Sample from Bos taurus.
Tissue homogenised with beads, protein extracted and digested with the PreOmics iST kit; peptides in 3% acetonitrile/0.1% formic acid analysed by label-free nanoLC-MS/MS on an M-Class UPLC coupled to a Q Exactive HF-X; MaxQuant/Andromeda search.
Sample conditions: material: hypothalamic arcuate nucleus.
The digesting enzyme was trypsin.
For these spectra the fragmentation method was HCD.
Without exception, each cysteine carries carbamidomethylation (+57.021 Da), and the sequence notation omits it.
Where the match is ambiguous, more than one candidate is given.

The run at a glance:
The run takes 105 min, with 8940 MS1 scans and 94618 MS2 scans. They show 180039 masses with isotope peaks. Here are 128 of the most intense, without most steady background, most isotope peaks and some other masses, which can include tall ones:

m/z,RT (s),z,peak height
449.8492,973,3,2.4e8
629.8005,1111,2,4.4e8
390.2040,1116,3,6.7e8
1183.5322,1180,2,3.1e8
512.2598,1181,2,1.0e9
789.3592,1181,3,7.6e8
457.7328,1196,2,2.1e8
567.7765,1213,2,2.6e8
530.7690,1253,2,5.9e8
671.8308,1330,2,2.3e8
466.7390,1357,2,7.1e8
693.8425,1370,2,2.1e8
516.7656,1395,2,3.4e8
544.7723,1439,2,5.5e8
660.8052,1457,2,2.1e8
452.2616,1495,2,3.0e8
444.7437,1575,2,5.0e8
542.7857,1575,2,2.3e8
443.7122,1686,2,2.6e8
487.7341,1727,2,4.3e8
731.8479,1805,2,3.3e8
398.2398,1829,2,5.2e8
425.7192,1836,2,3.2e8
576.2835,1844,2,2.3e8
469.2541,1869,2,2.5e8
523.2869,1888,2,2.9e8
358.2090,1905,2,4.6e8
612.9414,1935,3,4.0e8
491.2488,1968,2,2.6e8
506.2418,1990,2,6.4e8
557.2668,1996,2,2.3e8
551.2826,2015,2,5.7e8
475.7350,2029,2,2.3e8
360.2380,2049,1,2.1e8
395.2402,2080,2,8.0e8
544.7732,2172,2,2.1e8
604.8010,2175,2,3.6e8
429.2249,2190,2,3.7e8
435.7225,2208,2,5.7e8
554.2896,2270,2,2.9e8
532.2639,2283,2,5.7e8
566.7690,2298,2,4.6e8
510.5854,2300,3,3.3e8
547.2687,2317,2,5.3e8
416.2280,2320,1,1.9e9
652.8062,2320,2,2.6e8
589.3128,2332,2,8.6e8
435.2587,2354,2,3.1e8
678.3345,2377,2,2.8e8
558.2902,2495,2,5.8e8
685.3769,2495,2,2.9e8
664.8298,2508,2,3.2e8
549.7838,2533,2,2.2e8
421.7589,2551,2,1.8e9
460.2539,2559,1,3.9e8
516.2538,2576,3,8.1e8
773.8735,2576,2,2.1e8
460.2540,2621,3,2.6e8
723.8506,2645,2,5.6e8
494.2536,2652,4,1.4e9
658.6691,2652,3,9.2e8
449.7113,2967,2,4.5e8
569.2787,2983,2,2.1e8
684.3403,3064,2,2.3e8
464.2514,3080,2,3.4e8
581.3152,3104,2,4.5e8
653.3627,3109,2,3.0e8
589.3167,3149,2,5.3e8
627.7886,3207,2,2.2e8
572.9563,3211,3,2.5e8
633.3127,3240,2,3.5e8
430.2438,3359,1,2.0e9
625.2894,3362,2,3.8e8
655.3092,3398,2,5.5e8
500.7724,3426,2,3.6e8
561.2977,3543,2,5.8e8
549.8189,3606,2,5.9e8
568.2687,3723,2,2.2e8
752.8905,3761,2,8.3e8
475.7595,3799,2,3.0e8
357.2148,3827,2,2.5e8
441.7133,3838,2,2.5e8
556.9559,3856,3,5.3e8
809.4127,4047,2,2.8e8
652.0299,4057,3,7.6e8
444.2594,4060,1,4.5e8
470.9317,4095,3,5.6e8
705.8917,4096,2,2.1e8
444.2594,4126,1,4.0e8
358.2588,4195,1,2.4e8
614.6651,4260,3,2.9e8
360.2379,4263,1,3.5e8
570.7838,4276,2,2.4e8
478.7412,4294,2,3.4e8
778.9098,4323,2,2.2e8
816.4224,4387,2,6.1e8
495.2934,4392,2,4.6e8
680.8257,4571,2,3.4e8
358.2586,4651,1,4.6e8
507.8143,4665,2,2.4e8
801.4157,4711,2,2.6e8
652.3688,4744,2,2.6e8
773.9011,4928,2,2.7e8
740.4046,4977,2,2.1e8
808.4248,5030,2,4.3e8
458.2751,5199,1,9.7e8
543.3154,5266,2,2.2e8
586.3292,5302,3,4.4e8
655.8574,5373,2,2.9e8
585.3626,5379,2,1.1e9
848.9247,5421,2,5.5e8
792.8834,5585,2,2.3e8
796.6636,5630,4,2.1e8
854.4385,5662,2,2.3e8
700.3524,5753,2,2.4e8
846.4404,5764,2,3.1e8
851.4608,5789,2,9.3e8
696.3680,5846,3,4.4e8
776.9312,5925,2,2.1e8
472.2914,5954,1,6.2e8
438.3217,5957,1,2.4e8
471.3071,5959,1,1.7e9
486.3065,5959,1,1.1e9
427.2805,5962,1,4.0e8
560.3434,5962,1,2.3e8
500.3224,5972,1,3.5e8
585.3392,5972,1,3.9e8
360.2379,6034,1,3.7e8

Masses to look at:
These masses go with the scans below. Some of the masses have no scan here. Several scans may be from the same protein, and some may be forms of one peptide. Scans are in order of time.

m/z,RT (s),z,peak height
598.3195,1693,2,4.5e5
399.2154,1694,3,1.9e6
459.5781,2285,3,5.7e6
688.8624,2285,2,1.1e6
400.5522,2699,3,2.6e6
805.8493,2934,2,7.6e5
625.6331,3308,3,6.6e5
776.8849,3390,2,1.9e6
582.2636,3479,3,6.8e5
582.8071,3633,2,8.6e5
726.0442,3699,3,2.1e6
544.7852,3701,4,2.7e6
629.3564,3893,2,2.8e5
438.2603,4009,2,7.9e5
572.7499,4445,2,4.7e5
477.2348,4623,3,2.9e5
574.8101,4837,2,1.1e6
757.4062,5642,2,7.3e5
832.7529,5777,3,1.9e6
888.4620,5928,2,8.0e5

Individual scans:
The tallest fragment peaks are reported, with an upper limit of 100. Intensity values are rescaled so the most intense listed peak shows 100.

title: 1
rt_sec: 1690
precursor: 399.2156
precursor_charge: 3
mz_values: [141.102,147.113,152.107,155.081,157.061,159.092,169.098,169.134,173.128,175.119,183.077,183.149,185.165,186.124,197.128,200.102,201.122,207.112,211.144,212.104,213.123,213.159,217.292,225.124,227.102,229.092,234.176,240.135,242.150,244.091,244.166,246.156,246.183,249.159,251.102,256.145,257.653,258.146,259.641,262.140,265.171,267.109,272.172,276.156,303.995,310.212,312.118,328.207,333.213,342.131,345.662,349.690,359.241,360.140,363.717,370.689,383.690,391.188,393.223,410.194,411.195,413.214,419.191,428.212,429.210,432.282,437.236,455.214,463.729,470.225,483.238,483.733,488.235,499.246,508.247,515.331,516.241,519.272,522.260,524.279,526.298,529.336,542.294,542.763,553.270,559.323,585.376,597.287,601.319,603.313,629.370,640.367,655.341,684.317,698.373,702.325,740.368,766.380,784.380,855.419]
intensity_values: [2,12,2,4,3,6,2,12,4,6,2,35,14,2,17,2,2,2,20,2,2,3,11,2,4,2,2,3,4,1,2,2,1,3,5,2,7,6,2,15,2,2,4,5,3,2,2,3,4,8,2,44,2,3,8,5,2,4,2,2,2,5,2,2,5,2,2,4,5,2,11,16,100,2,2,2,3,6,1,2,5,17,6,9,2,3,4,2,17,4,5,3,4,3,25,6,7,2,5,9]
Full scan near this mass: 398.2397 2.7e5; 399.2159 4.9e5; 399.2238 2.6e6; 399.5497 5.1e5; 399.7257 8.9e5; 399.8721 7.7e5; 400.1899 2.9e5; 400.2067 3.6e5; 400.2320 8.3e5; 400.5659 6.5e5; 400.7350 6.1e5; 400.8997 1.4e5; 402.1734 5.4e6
Top candidate: VLQAEELHEK
Reliability: 0.99
Protein: protein-tyrosine-phosphatase (PTPN5, A0A3Q1NCC1)
Fragment matches:
| m/z | ion |
|---|---|
| 147.113 | y1 |
| 276.156 | y2 |
| 413.214 | y3 |
| 207.112 | y3²⁺ |
| 526.298 | y4 |
| 655.341 | y5 |
| 784.380 | y6 |
| 855.419 | y7 |
| 428.212 | y7²⁺ |
| 213.159 | b2 |
| 258.146 | y2-H2O |
| 766.380 | y6-H2O |
| 383.690 | y6-H2O²⁺ |
| 483.238 | y8-H2O²⁺ |
| 483.733 | y8-NH3²⁺ |
| 185.165 | a2 |

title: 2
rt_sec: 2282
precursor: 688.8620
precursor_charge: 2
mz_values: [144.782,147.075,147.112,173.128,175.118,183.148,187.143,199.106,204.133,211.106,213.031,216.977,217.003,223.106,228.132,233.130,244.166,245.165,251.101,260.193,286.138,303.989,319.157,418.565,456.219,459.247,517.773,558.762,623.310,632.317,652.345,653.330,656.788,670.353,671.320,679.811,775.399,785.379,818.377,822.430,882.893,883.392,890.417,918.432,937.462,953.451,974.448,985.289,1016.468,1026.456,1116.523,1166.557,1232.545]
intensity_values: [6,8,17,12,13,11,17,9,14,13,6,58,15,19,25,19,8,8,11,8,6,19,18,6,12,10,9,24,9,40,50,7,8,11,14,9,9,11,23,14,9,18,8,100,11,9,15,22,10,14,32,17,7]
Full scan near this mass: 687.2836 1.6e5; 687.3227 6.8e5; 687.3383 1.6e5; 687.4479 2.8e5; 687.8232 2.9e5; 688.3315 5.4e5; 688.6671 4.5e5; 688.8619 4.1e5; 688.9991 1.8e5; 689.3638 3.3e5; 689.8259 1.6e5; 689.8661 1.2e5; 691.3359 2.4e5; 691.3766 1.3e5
Top candidate: LPTQDGLPVHDGK
Reliability: 0.99
Protein: heme oxygenase (biliverdin-producing) (HMOX2, F1MTY9)
Fragment matches:
| m/z | ion |
|---|---|
| 147.112 | y1 |
| 204.133 | y2 |
| 319.157 | y3 |
| 456.219 | y4 |
| 652.345 | y6 |
| 937.462 | y9 |
| 1166.557 | y11 |
| 632.317 | y12²⁺ |
| 822.430 | b8 |
| 623.310 | y12-H2O²⁺ |
| 183.148 | a2 |
| 286.138 | int DGL |

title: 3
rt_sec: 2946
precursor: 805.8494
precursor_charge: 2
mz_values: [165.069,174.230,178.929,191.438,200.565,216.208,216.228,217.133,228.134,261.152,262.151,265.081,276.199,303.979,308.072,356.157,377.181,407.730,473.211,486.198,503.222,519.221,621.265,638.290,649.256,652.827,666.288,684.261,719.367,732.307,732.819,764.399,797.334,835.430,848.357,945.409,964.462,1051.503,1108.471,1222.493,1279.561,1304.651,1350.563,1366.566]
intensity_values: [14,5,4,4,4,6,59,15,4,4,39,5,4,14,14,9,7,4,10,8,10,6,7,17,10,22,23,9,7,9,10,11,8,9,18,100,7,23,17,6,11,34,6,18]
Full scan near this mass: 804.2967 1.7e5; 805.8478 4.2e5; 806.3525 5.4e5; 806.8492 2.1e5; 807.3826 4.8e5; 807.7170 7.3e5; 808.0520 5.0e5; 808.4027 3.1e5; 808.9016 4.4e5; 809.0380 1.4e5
Top candidate: FPSGNYPPCVDDSR
Reliability: 0.99
Protein: Glutathione S-transferase LANCL1 (LANCL1, F1MVX2)
Fragment matches:
| m/z | ion |
|---|---|
| 262.151 | y2 |
| 377.181 | y3 |
| 848.357 | y7 |
| 945.409 | y8 |
| 473.211 | y8²⁺ |
| 1108.471 | y9 |
| 1222.493 | y10 |
| 1279.561 | y11 |
| 1366.566 | y12 |
| 732.307 | y13²⁺ |
| 503.222 | b5 |
| 666.288 | b6 |
| 486.198 | b5-NH3 |
| 649.256 | b6-NH3 |
| 217.133 | a2 |
| 638.290 | a6 |
| 797.334 | prec-NH3²⁺ |
| 356.157 | int PSGN |
| 519.221 | int PSGNY |
| 684.261 | int PPCVDD |

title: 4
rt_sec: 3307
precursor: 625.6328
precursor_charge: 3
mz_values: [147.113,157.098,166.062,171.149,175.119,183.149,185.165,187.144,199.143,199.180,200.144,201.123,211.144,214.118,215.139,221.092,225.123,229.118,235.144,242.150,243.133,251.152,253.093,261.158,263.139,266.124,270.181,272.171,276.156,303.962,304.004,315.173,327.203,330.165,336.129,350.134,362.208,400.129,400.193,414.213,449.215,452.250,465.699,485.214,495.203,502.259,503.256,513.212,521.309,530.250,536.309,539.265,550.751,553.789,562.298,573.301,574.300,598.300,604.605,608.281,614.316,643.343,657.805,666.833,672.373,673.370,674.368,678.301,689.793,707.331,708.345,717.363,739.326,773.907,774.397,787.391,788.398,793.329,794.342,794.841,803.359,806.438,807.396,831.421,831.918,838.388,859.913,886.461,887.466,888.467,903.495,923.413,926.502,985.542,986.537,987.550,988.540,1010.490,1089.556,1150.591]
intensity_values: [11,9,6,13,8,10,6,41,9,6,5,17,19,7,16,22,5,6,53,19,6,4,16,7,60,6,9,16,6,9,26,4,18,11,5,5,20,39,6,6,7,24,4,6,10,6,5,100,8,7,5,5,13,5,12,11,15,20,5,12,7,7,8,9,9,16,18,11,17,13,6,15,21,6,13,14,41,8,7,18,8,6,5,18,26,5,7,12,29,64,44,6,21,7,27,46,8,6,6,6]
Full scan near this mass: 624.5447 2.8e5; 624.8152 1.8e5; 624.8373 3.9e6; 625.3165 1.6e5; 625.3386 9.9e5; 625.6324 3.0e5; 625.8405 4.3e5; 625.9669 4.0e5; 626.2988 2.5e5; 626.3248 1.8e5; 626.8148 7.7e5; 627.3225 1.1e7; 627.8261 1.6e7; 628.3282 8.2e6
Top candidate: GVIQVYDLGHDGQGM(+15.99)NR
Reliability: 0.90
Protein: Nuclear pore complex protein Nup155 (NUP155, A0A3Q1M9F3)
Fragment matches:
| m/z | ion |
|---|---|
| 175.119 | y1 |
| 678.301 | y6 |
| 793.329 | y7 |
| 465.699 | y8²⁺ |
| 550.751 | y10²⁺ |
| 689.793 | y12²⁺ |
| 739.326 | y13²⁺ |
| 803.359 | y14²⁺ |
| 859.913 | y15²⁺ |
| 157.098 | b2 |
| 270.181 | b3 |
| 923.413 | y9-CH4SO |
| 707.331 | y13-CH4SO²⁺ |
| 794.342 | y14-H2O²⁺ |
| 794.841 | y14-NH3²⁺ |
| 643.343 | b6-NH3 |
Likely co-fragmented peptide: VYVVDVATEPR [z=2] - b2 263.139, y2 272.171, b3 362.208, y5 573.301, y6 672.373, y8 886.461

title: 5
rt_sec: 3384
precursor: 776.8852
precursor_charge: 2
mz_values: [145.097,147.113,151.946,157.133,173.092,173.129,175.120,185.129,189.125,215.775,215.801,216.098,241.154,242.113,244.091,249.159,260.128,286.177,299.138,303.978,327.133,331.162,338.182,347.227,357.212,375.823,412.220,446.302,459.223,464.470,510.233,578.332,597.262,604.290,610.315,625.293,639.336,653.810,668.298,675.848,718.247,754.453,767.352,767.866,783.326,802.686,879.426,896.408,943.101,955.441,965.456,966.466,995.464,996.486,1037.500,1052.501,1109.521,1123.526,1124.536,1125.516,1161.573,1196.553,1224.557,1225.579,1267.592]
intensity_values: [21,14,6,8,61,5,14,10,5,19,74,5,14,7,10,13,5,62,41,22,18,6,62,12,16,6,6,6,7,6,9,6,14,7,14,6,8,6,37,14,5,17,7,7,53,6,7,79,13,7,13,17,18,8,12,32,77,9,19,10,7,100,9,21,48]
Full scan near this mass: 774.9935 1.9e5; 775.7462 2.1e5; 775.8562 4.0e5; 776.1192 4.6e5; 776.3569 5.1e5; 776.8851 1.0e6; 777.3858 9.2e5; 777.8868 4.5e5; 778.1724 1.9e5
Top candidate: TALASGGVLDASGDYR
Reliability: 0.99
Protein: Beta-1,4-glucuronyltransferase 1 (B4GAT1, Q5EA01)
Fragment matches:
| m/z | ion |
|---|---|
| 175.120 | y1 |
| 338.182 | y2 |
| 510.233 | y4 |
| 597.262 | y5 |
| 668.298 | y6 |
| 783.326 | y7 |
| 896.408 | y8 |
| 1052.501 | y10 |
| 1109.521 | y11 |
| 1196.553 | y12 |
| 1267.592 | y13 |
| 173.092 | b2 |
| 286.177 | b3 |
| 357.212 | b4 |
| 625.293 | y13-H2O²⁺ |
| 145.097 | a2 |
| 157.133 | int AL-CO |
| 185.129 | int AL |
| 216.098 | int ASG |

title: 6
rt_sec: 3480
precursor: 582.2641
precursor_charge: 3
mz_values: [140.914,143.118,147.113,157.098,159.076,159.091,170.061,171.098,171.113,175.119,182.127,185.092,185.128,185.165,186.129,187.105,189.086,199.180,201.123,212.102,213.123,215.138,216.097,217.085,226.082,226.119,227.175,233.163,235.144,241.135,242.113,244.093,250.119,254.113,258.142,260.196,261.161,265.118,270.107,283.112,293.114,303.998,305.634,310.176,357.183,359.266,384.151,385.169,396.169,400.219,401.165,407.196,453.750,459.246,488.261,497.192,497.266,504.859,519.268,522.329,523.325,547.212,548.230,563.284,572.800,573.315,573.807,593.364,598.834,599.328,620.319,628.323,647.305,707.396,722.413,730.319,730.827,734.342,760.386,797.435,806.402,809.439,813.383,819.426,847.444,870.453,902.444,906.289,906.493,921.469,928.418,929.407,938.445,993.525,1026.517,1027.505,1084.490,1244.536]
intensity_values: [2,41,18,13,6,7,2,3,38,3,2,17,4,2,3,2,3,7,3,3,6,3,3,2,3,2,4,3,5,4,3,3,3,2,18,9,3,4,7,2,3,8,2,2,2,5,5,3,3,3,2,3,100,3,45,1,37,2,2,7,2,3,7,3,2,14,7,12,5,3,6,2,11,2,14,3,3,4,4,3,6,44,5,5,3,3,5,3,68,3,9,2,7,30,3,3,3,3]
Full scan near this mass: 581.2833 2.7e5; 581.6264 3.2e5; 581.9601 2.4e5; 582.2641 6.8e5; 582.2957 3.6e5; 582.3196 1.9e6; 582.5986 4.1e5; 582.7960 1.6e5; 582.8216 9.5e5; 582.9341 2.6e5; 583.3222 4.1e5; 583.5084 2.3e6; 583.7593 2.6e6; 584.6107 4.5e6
Top candidate: WVSQCGVDWEDHVK
Reliability: 0.90
Protein: Damage-control phosphatase ARMT1 (ARMT1, A3KMX8)
Fragment matches:
| m/z | ion |
|---|---|
| 147.113 | y1 |
| 813.383 | y6 |
| 407.196 | y6²⁺ |
| 928.418 | y7 |
| 1027.505 | y8 |
| 1084.490 | y9 |
| 1244.536 | y10 |
| 730.319 | y12²⁺ |
| 159.091 | imm(W) |
Likely co-fragmented peptide: GLSPSEAYVLK [z=2] - b2 171.113, y2 260.196, y3 359.266, y4 522.329, y5 593.364, y6 722.413, y7 809.439, y8 906.493, y9 993.525

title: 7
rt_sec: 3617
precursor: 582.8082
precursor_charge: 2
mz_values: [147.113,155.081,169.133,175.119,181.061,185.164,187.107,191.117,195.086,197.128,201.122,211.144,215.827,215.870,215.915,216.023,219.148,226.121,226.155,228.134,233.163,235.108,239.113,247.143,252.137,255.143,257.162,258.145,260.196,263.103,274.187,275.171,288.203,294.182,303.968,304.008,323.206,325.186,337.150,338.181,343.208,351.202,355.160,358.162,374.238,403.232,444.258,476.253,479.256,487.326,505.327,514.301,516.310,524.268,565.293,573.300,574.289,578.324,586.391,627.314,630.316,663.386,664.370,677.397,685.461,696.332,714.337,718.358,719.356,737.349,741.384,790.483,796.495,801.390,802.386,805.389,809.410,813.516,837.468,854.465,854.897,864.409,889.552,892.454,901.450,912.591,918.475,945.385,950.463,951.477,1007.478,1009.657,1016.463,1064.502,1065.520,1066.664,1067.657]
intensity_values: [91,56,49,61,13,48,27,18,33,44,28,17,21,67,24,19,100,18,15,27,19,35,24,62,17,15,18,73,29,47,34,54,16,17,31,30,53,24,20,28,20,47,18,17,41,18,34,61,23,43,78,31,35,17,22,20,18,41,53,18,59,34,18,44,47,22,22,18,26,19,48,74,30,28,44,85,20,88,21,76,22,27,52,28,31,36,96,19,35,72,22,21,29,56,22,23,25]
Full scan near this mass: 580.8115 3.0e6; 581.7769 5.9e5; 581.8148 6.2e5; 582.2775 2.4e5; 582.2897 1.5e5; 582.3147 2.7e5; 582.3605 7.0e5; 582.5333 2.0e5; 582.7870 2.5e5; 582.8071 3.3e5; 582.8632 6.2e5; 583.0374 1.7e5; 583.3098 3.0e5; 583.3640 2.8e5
Top candidate: VFLSGM(+15.99)PELR
Reliability: 0.99
Protein: AP-1 complex subunit mu-1 (AP1M1, Q2KJ81) (or a close relative)
Fragment matches:
| m/z | ion |
|---|---|
| 175.119 | y1 |
| 288.203 | y2 |
| 514.301 | y4 |
| 718.358 | y6 |
| 805.389 | y7 |
| 918.475 | y8 |
| 247.143 | b2 |
| 901.450 | y8-NH3 |
| 524.268 | y9-H2O²⁺ |
| 219.148 | a2 |
| 574.289 | prec-NH3²⁺ |
Likely co-fragmented peptide: VGDNDFLEVR [z=2] - y2 274.187, y3 403.232, y5 663.386, y7 892.454, y8 1007.478, y9 1064.502

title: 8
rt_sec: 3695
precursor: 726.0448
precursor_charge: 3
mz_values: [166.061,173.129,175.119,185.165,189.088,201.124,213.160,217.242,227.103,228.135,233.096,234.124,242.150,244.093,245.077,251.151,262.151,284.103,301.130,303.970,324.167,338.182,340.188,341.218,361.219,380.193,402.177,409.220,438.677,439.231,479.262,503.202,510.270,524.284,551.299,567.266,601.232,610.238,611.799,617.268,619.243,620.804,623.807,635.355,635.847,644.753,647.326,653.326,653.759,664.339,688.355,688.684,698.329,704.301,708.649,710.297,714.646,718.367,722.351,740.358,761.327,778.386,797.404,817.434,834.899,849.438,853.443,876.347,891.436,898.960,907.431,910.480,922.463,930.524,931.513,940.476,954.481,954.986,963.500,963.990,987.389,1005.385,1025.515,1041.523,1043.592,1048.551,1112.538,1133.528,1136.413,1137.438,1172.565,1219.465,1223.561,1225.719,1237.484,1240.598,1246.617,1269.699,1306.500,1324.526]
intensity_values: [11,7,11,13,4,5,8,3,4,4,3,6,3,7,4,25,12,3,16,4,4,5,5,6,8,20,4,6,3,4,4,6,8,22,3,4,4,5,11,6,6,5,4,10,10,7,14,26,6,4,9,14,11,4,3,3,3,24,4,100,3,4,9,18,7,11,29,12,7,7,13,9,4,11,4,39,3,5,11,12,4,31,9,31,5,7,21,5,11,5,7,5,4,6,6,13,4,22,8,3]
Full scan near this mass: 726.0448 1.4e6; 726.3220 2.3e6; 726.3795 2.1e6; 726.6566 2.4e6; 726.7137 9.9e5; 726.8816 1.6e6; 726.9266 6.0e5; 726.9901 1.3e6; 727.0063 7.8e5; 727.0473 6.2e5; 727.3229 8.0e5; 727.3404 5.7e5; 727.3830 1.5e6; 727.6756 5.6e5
Top candidate: IHEVGQNEPELLVAHAYTR
Reliability: 0.99
Protein: heme oxygenase (biliverdin-producing) (HMOX2, F1MTY9)
Fragment matches:
| m/z | ion |
|---|---|
| 175.119 | y1 |
| 439.231 | y3 |
| 510.270 | y4 |
| 647.326 | y5 |
| 324.167 | y5²⁺ |
| 718.367 | y6 |
| 817.434 | y7 |
| 409.220 | y7²⁺ |
| 930.524 | y8 |
| 1043.592 | y9 |
| 1269.699 | y11 |
| 635.355 | y11²⁺ |
| 849.438 | y15²⁺ |
| 898.960 | y16²⁺ |
| 963.500 | y17²⁺ |
| 251.151 | b2 |
| 380.193 | b3 |
| 479.262 | b4 |
| 664.339 | b6 |
| 778.386 | b7 |
| 907.431 | b8 |
| 1133.528 | b10 |
| 567.266 | b10²⁺ |
| 1246.617 | b11 |
| 623.807 | b11²⁺ |
| 954.481 | y17-H2O²⁺ |
| 954.986 | y17-NH3²⁺ |
| 340.188 | int PEL |
Likely co-fragmented peptide: VLQSDLVM(+15.99)NVYR [z=2] - b2 213.160, y2 338.182, b3 341.218, y4 551.299, y5 698.329, y6 797.404, y7 910.480, y8 1025.515, y9 1112.538, y10 1240.598

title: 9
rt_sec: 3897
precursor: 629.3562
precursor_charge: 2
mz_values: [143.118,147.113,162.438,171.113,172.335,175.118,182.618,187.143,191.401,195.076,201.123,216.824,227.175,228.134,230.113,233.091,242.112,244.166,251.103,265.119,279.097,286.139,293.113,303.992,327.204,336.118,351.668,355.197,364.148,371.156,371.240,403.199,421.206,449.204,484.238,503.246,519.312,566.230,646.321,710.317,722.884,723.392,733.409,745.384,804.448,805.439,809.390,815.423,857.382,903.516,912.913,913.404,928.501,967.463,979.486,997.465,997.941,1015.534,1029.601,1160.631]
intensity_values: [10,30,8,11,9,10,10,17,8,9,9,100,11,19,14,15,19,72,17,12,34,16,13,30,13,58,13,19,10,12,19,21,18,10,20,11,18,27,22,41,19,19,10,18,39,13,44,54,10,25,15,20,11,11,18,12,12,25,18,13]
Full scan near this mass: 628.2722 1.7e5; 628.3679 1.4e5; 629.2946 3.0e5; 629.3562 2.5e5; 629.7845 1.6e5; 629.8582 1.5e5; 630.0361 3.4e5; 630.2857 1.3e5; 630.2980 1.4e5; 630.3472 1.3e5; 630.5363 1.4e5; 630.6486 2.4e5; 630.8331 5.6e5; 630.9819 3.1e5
Top candidate: PGSLVAVDTLTGK
Reliability: 0.90
Protein: Protein FAM234A (FAM234A, Q2HJE5)
Fragment matches:
| m/z | ion |
|---|---|
| 147.113 | y1 |
| 519.312 | y5 |
| 733.409 | y7 |
| 804.448 | y8 |
| 903.516 | y9 |
| 242.112 | b3 |
| 355.197 | b4 |
| 327.204 | a4 |

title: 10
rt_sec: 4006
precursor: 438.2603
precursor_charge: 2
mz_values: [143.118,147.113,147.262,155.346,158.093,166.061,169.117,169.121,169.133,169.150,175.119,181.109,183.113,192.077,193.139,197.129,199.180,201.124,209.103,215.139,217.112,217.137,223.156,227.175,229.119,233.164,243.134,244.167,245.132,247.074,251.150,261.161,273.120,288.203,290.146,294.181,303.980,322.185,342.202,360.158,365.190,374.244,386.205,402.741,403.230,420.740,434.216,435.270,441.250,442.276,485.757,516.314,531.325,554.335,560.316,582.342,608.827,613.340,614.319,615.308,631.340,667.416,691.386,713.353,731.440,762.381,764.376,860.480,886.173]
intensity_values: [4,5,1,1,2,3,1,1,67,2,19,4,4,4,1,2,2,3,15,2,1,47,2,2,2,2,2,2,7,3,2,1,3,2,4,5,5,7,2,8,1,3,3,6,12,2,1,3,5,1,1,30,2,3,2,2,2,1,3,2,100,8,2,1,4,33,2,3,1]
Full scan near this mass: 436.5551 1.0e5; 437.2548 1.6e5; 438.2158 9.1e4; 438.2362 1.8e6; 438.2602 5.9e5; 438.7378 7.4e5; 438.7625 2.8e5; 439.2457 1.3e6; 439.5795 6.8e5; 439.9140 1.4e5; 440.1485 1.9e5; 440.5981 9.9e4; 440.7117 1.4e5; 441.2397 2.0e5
Top candidate: AHLIFFK
Reliability: 0.90
Protein: Damage-control phosphatase ARMT1 (ARMT1, A3KMX8)
Fragment matches:
| m/z | ion |
|---|---|
| 147.113 | y1 |
| 294.181 | y2 |
| 441.250 | y3 |
| 554.335 | y4 |
| 667.416 | y5 |
| 402.741 | y6²⁺ |
| 209.103 | b2 |
| 322.185 | b3 |
| 435.270 | b4 |
| 582.342 | b5 |
| 181.109 | a2 |

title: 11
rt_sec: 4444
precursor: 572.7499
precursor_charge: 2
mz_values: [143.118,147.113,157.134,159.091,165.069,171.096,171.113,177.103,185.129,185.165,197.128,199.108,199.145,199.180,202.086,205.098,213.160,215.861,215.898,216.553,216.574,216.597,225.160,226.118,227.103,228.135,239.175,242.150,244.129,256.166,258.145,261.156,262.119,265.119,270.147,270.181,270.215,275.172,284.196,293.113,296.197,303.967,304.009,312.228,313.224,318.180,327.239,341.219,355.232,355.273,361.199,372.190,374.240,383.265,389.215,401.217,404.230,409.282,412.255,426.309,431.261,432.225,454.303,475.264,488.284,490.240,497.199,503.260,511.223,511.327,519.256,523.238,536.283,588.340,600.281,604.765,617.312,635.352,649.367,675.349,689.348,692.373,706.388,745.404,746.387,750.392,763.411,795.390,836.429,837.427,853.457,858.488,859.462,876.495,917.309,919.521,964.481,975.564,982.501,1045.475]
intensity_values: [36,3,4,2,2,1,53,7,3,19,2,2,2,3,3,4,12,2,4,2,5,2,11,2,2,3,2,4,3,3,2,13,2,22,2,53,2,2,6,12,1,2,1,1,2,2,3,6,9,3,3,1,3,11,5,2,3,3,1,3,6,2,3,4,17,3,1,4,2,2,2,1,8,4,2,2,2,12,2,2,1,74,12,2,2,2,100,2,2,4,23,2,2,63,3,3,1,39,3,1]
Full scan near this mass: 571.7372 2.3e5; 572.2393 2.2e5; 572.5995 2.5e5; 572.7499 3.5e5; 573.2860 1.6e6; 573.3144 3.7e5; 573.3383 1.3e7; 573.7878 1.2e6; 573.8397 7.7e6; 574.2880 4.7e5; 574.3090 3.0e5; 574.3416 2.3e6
Top candidate: M(+15.99)CSFLEWR
Reliability: 0.90
Protein: AP-1 complex subunit sigma-2 (AP1S2, Q3ZBS3) (or a close relative)
Fragment matches:
| m/z | ion |
|---|---|
| 361.199 | y2 |
| 490.240 | y3 |
| 750.392 | y5 |
| 837.427 | y6 |
| 159.091 | imm(W) |
Likely co-fragmented peptide: AVVLAGFGGLNK [z=2] - y1 147.113, b2 171.113, y2 261.156, b3 270.181, y3 374.240, b4 383.265, y4 431.261, b5 454.303, y5 488.284, b6 511.327, y6 635.352, y7 692.373, y8 763.411, y9 876.495, y10 975.564

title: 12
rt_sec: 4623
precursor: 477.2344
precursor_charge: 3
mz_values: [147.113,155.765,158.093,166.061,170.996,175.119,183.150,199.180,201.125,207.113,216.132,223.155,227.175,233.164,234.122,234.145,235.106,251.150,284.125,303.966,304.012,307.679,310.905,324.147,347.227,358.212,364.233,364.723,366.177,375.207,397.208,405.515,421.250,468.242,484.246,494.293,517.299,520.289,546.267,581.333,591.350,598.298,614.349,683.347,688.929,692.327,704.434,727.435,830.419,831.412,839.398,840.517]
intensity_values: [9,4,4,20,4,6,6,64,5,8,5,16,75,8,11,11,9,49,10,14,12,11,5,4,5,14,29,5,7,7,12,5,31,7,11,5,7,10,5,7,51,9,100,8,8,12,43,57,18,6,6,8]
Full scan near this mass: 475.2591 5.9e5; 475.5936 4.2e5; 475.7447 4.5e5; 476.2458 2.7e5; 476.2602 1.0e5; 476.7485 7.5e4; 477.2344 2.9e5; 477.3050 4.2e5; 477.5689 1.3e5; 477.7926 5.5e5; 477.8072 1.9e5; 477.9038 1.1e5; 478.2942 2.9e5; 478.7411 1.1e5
Top candidate: AYDIHFYPTFR
Reliability: 0.90
Protein: Sulfhydryl oxidase (QSOX2, E1BBS6)
Fragment matches:
| m/z | ion |
|---|---|
| 175.119 | y1 |
| 520.289 | y4 |
| 683.347 | y5 |
| 830.419 | y6 |
| 484.246 | y7²⁺ |
| 598.298 | y9²⁺ |
| 235.106 | b2 |
| 158.093 | y1-NH3 |
| 207.113 | a2 |

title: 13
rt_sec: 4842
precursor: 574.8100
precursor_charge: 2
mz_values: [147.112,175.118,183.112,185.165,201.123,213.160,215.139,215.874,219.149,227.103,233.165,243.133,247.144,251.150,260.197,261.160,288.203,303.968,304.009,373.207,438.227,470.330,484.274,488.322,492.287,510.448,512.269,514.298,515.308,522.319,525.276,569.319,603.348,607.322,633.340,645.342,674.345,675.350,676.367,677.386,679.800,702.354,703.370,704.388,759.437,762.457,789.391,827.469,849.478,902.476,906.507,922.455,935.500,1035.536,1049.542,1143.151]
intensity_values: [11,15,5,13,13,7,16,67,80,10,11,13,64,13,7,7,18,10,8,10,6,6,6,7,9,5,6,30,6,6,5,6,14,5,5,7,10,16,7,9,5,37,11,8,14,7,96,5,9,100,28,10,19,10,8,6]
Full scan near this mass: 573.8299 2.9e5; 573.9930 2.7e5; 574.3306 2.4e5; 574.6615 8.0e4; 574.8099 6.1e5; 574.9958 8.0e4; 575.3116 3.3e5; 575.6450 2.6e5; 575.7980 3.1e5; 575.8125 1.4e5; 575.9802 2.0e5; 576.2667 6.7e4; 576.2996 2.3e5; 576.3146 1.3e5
Against scan 7, the neutral mass is about 16.00 Da lighter. Recurring here: that scan's b2, y1, y2 and y4. Moved by the same mass: that scan's y6 to 702.354, y7 to 789.391, y8 to 902.476.
Top candidate: VFLSGMPELR
Reliability: 0.99
Protein: AP-1 complex subunit mu-1 (AP1M1, Q2KJ81) (or a close relative)
Fragment matches:
| m/z | ion |
|---|---|
| 175.118 | y1 |
| 288.203 | y2 |
| 514.298 | y4 |
| 645.342 | y5 |
| 702.354 | y6 |
| 789.391 | y7 |
| 902.476 | y8 |
| 1049.542 | y9 |
| 525.276 | y9²⁺ |
| 247.144 | b2 |
| 219.149 | a2 |
| 183.112 | int LS-H2O |
| 201.123 | int LS |
| 215.139 | int EL-CO |
| 227.103 | int PE |
| 233.165 | int FL-CO |
| 243.133 | int EL |
| 261.160 | int FL |

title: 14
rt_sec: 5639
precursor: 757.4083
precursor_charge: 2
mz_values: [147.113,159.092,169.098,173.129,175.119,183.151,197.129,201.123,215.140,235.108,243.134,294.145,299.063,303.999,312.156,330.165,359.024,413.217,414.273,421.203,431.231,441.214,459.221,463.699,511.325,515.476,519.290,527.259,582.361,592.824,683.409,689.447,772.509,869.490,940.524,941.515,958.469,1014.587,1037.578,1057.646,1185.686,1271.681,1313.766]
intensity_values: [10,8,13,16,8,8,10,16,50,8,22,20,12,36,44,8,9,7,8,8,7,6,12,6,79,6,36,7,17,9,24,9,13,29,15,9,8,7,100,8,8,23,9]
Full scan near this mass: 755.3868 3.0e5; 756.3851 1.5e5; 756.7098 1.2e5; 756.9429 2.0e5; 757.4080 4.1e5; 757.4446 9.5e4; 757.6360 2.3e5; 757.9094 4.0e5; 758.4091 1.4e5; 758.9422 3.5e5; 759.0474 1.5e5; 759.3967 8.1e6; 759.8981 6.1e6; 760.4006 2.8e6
Top candidate: EISFPAWTAPPGIK
Reliability: 0.99
Protein: Adhesion G protein-coupled receptor E5 (ADGRE5, Q8SQA4)
Fragment matches:
| m/z | ion |
|---|---|
| 147.113 | y1 |
| 414.273 | y4 |
| 511.325 | y5 |
| 582.361 | y6 |
| 683.409 | y7 |
| 869.490 | y8 |
| 940.524 | y9 |
| 1037.578 | y10 |
| 519.290 | y10²⁺ |
| 592.824 | y11²⁺ |
| 1271.681 | y12 |
| 243.134 | b2 |
| 330.165 | b3 |
| 312.156 | b3-H2O |
| 459.221 | b4-H2O |
| 215.140 | a2 |
| 169.098 | int PA |
| 173.129 | int IS-CO |
| 201.123 | int IS |
| 235.108 | int SF |
| 527.259 | int PAWTA |
| 159.092 | imm(W) |

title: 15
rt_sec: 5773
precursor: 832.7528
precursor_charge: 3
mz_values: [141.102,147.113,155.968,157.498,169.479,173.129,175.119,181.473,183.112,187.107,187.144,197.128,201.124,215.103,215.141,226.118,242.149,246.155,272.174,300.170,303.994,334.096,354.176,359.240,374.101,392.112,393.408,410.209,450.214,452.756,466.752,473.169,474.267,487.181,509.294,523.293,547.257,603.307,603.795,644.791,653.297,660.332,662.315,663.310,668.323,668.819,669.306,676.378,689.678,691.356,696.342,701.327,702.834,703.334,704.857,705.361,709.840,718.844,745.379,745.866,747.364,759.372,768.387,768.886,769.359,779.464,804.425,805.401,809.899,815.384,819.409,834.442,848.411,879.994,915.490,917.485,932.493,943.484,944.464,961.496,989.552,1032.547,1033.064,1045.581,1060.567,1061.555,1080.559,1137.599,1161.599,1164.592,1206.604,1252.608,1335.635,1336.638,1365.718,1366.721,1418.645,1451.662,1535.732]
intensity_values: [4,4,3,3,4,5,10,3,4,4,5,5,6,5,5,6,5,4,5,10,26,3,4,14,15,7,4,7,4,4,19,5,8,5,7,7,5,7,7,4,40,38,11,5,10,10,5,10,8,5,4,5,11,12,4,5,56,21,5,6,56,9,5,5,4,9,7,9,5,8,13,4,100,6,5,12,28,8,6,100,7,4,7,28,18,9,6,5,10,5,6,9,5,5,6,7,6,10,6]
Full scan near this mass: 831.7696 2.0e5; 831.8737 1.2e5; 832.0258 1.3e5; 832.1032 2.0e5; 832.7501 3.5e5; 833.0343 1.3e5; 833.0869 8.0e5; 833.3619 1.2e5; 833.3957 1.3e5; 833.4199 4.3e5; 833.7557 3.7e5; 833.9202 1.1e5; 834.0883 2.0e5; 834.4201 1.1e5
Top candidate: unknown

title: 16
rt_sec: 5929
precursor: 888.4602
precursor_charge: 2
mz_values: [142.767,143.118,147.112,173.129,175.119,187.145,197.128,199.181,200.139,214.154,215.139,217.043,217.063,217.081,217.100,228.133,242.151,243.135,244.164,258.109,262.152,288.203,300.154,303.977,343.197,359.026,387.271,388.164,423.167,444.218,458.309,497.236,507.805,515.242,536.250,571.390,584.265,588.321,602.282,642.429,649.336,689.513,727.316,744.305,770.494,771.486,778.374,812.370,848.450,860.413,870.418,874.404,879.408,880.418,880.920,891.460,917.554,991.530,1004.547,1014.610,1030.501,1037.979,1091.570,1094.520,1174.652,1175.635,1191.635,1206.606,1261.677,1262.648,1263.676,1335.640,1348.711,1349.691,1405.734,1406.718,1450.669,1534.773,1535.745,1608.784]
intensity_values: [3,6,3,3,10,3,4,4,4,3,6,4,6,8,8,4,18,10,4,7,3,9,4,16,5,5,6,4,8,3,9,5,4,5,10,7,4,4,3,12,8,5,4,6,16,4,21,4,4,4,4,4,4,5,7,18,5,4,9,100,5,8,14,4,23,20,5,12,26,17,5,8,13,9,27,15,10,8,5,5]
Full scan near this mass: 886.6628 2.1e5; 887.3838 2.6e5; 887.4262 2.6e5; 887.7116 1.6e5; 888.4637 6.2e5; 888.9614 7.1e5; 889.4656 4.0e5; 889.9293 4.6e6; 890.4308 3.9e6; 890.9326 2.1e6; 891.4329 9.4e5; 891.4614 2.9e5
Top candidate: GALEGSSCPFGAALAVLR
Reliability: 0.99
Protein: heme oxygenase (biliverdin-producing) (HMOX2, F1MTY9)
Fragment matches:
| m/z | ion |
|---|---|
| 175.119 | y1 |
| 288.203 | y2 |
| 387.271 | y3 |
| 458.309 | y4 |
| 571.390 | y5 |
| 642.429 | y6 |
| 770.494 | y8 |
| 917.554 | y9 |
| 1014.610 | y10 |
| 507.805 | y10²⁺ |
| 1174.652 | y11 |
| 1261.677 | y12 |
| 1348.711 | y13 |
| 1405.734 | y14 |
| 1534.773 | y15 |
| 242.151 | b3 |
| 515.242 | b6 |
| 602.282 | b7 |
| 497.236 | b6-H2O |
| 584.265 | b7-H2O |
| 744.305 | b8-H2O |
| 214.154 | a3 |
| 215.139 | int LE-CO |
| 243.135 | int LE |
| 300.154 | int LEG |

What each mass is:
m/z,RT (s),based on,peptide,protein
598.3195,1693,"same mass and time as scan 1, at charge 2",VLQAEELHEK,PTPN5
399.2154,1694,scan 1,VLQAEELHEK,PTPN5
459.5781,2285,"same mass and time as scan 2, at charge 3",LPTQDGLPVHDGK,HMOX2
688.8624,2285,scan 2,LPTQDGLPVHDGK,HMOX2
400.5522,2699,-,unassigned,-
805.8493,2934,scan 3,FPSGNYPPCVDDSR,LANCL1
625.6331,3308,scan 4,GVIQVYDLGHDGQGM(+15.99)NR,NUP155
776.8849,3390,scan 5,TALASGGVLDASGDYR,B4GAT1
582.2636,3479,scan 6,WVSQCGVDWEDHVK,ARMT1
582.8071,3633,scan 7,VFLSGM(+15.99)PELR,AP1M1 (or a close relative)
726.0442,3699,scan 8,IHEVGQNEPELLVAHAYTR,HMOX2
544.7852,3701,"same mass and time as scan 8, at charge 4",IHEVGQNEPELLVAHAYTR,HMOX2
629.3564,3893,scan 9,PGSLVAVDTLTGK,FAM234A
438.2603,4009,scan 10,AHLIFFK,ARMT1
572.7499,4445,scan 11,M(+15.99)CSFLEWR,AP1S2 (or a close relative)
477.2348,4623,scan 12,AYDIHFYPTFR,QSOX2
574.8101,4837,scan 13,VFLSGMPELR,AP1M1 (or a close relative)
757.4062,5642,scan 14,EISFPAWTAPPGIK,ADGRE5
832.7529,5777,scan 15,unassigned,-
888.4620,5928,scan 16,GALEGSSCPFGAALAVLR,HMOX2

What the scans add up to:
- Scans 2, 8 and 16: 3 peptides of heme oxygenase (biliverdin-producing) (HMOX2, F1MTY9). These scans cover residues 158-176, 285-297 and 313-330 of its 354 residues.
- Scans 6 and 10: 2 peptides of Damage-control phosphatase ARMT1 (ARMT1, A3KMX8). These scans cover residues 311-324 and 359-365 of its 441 residues.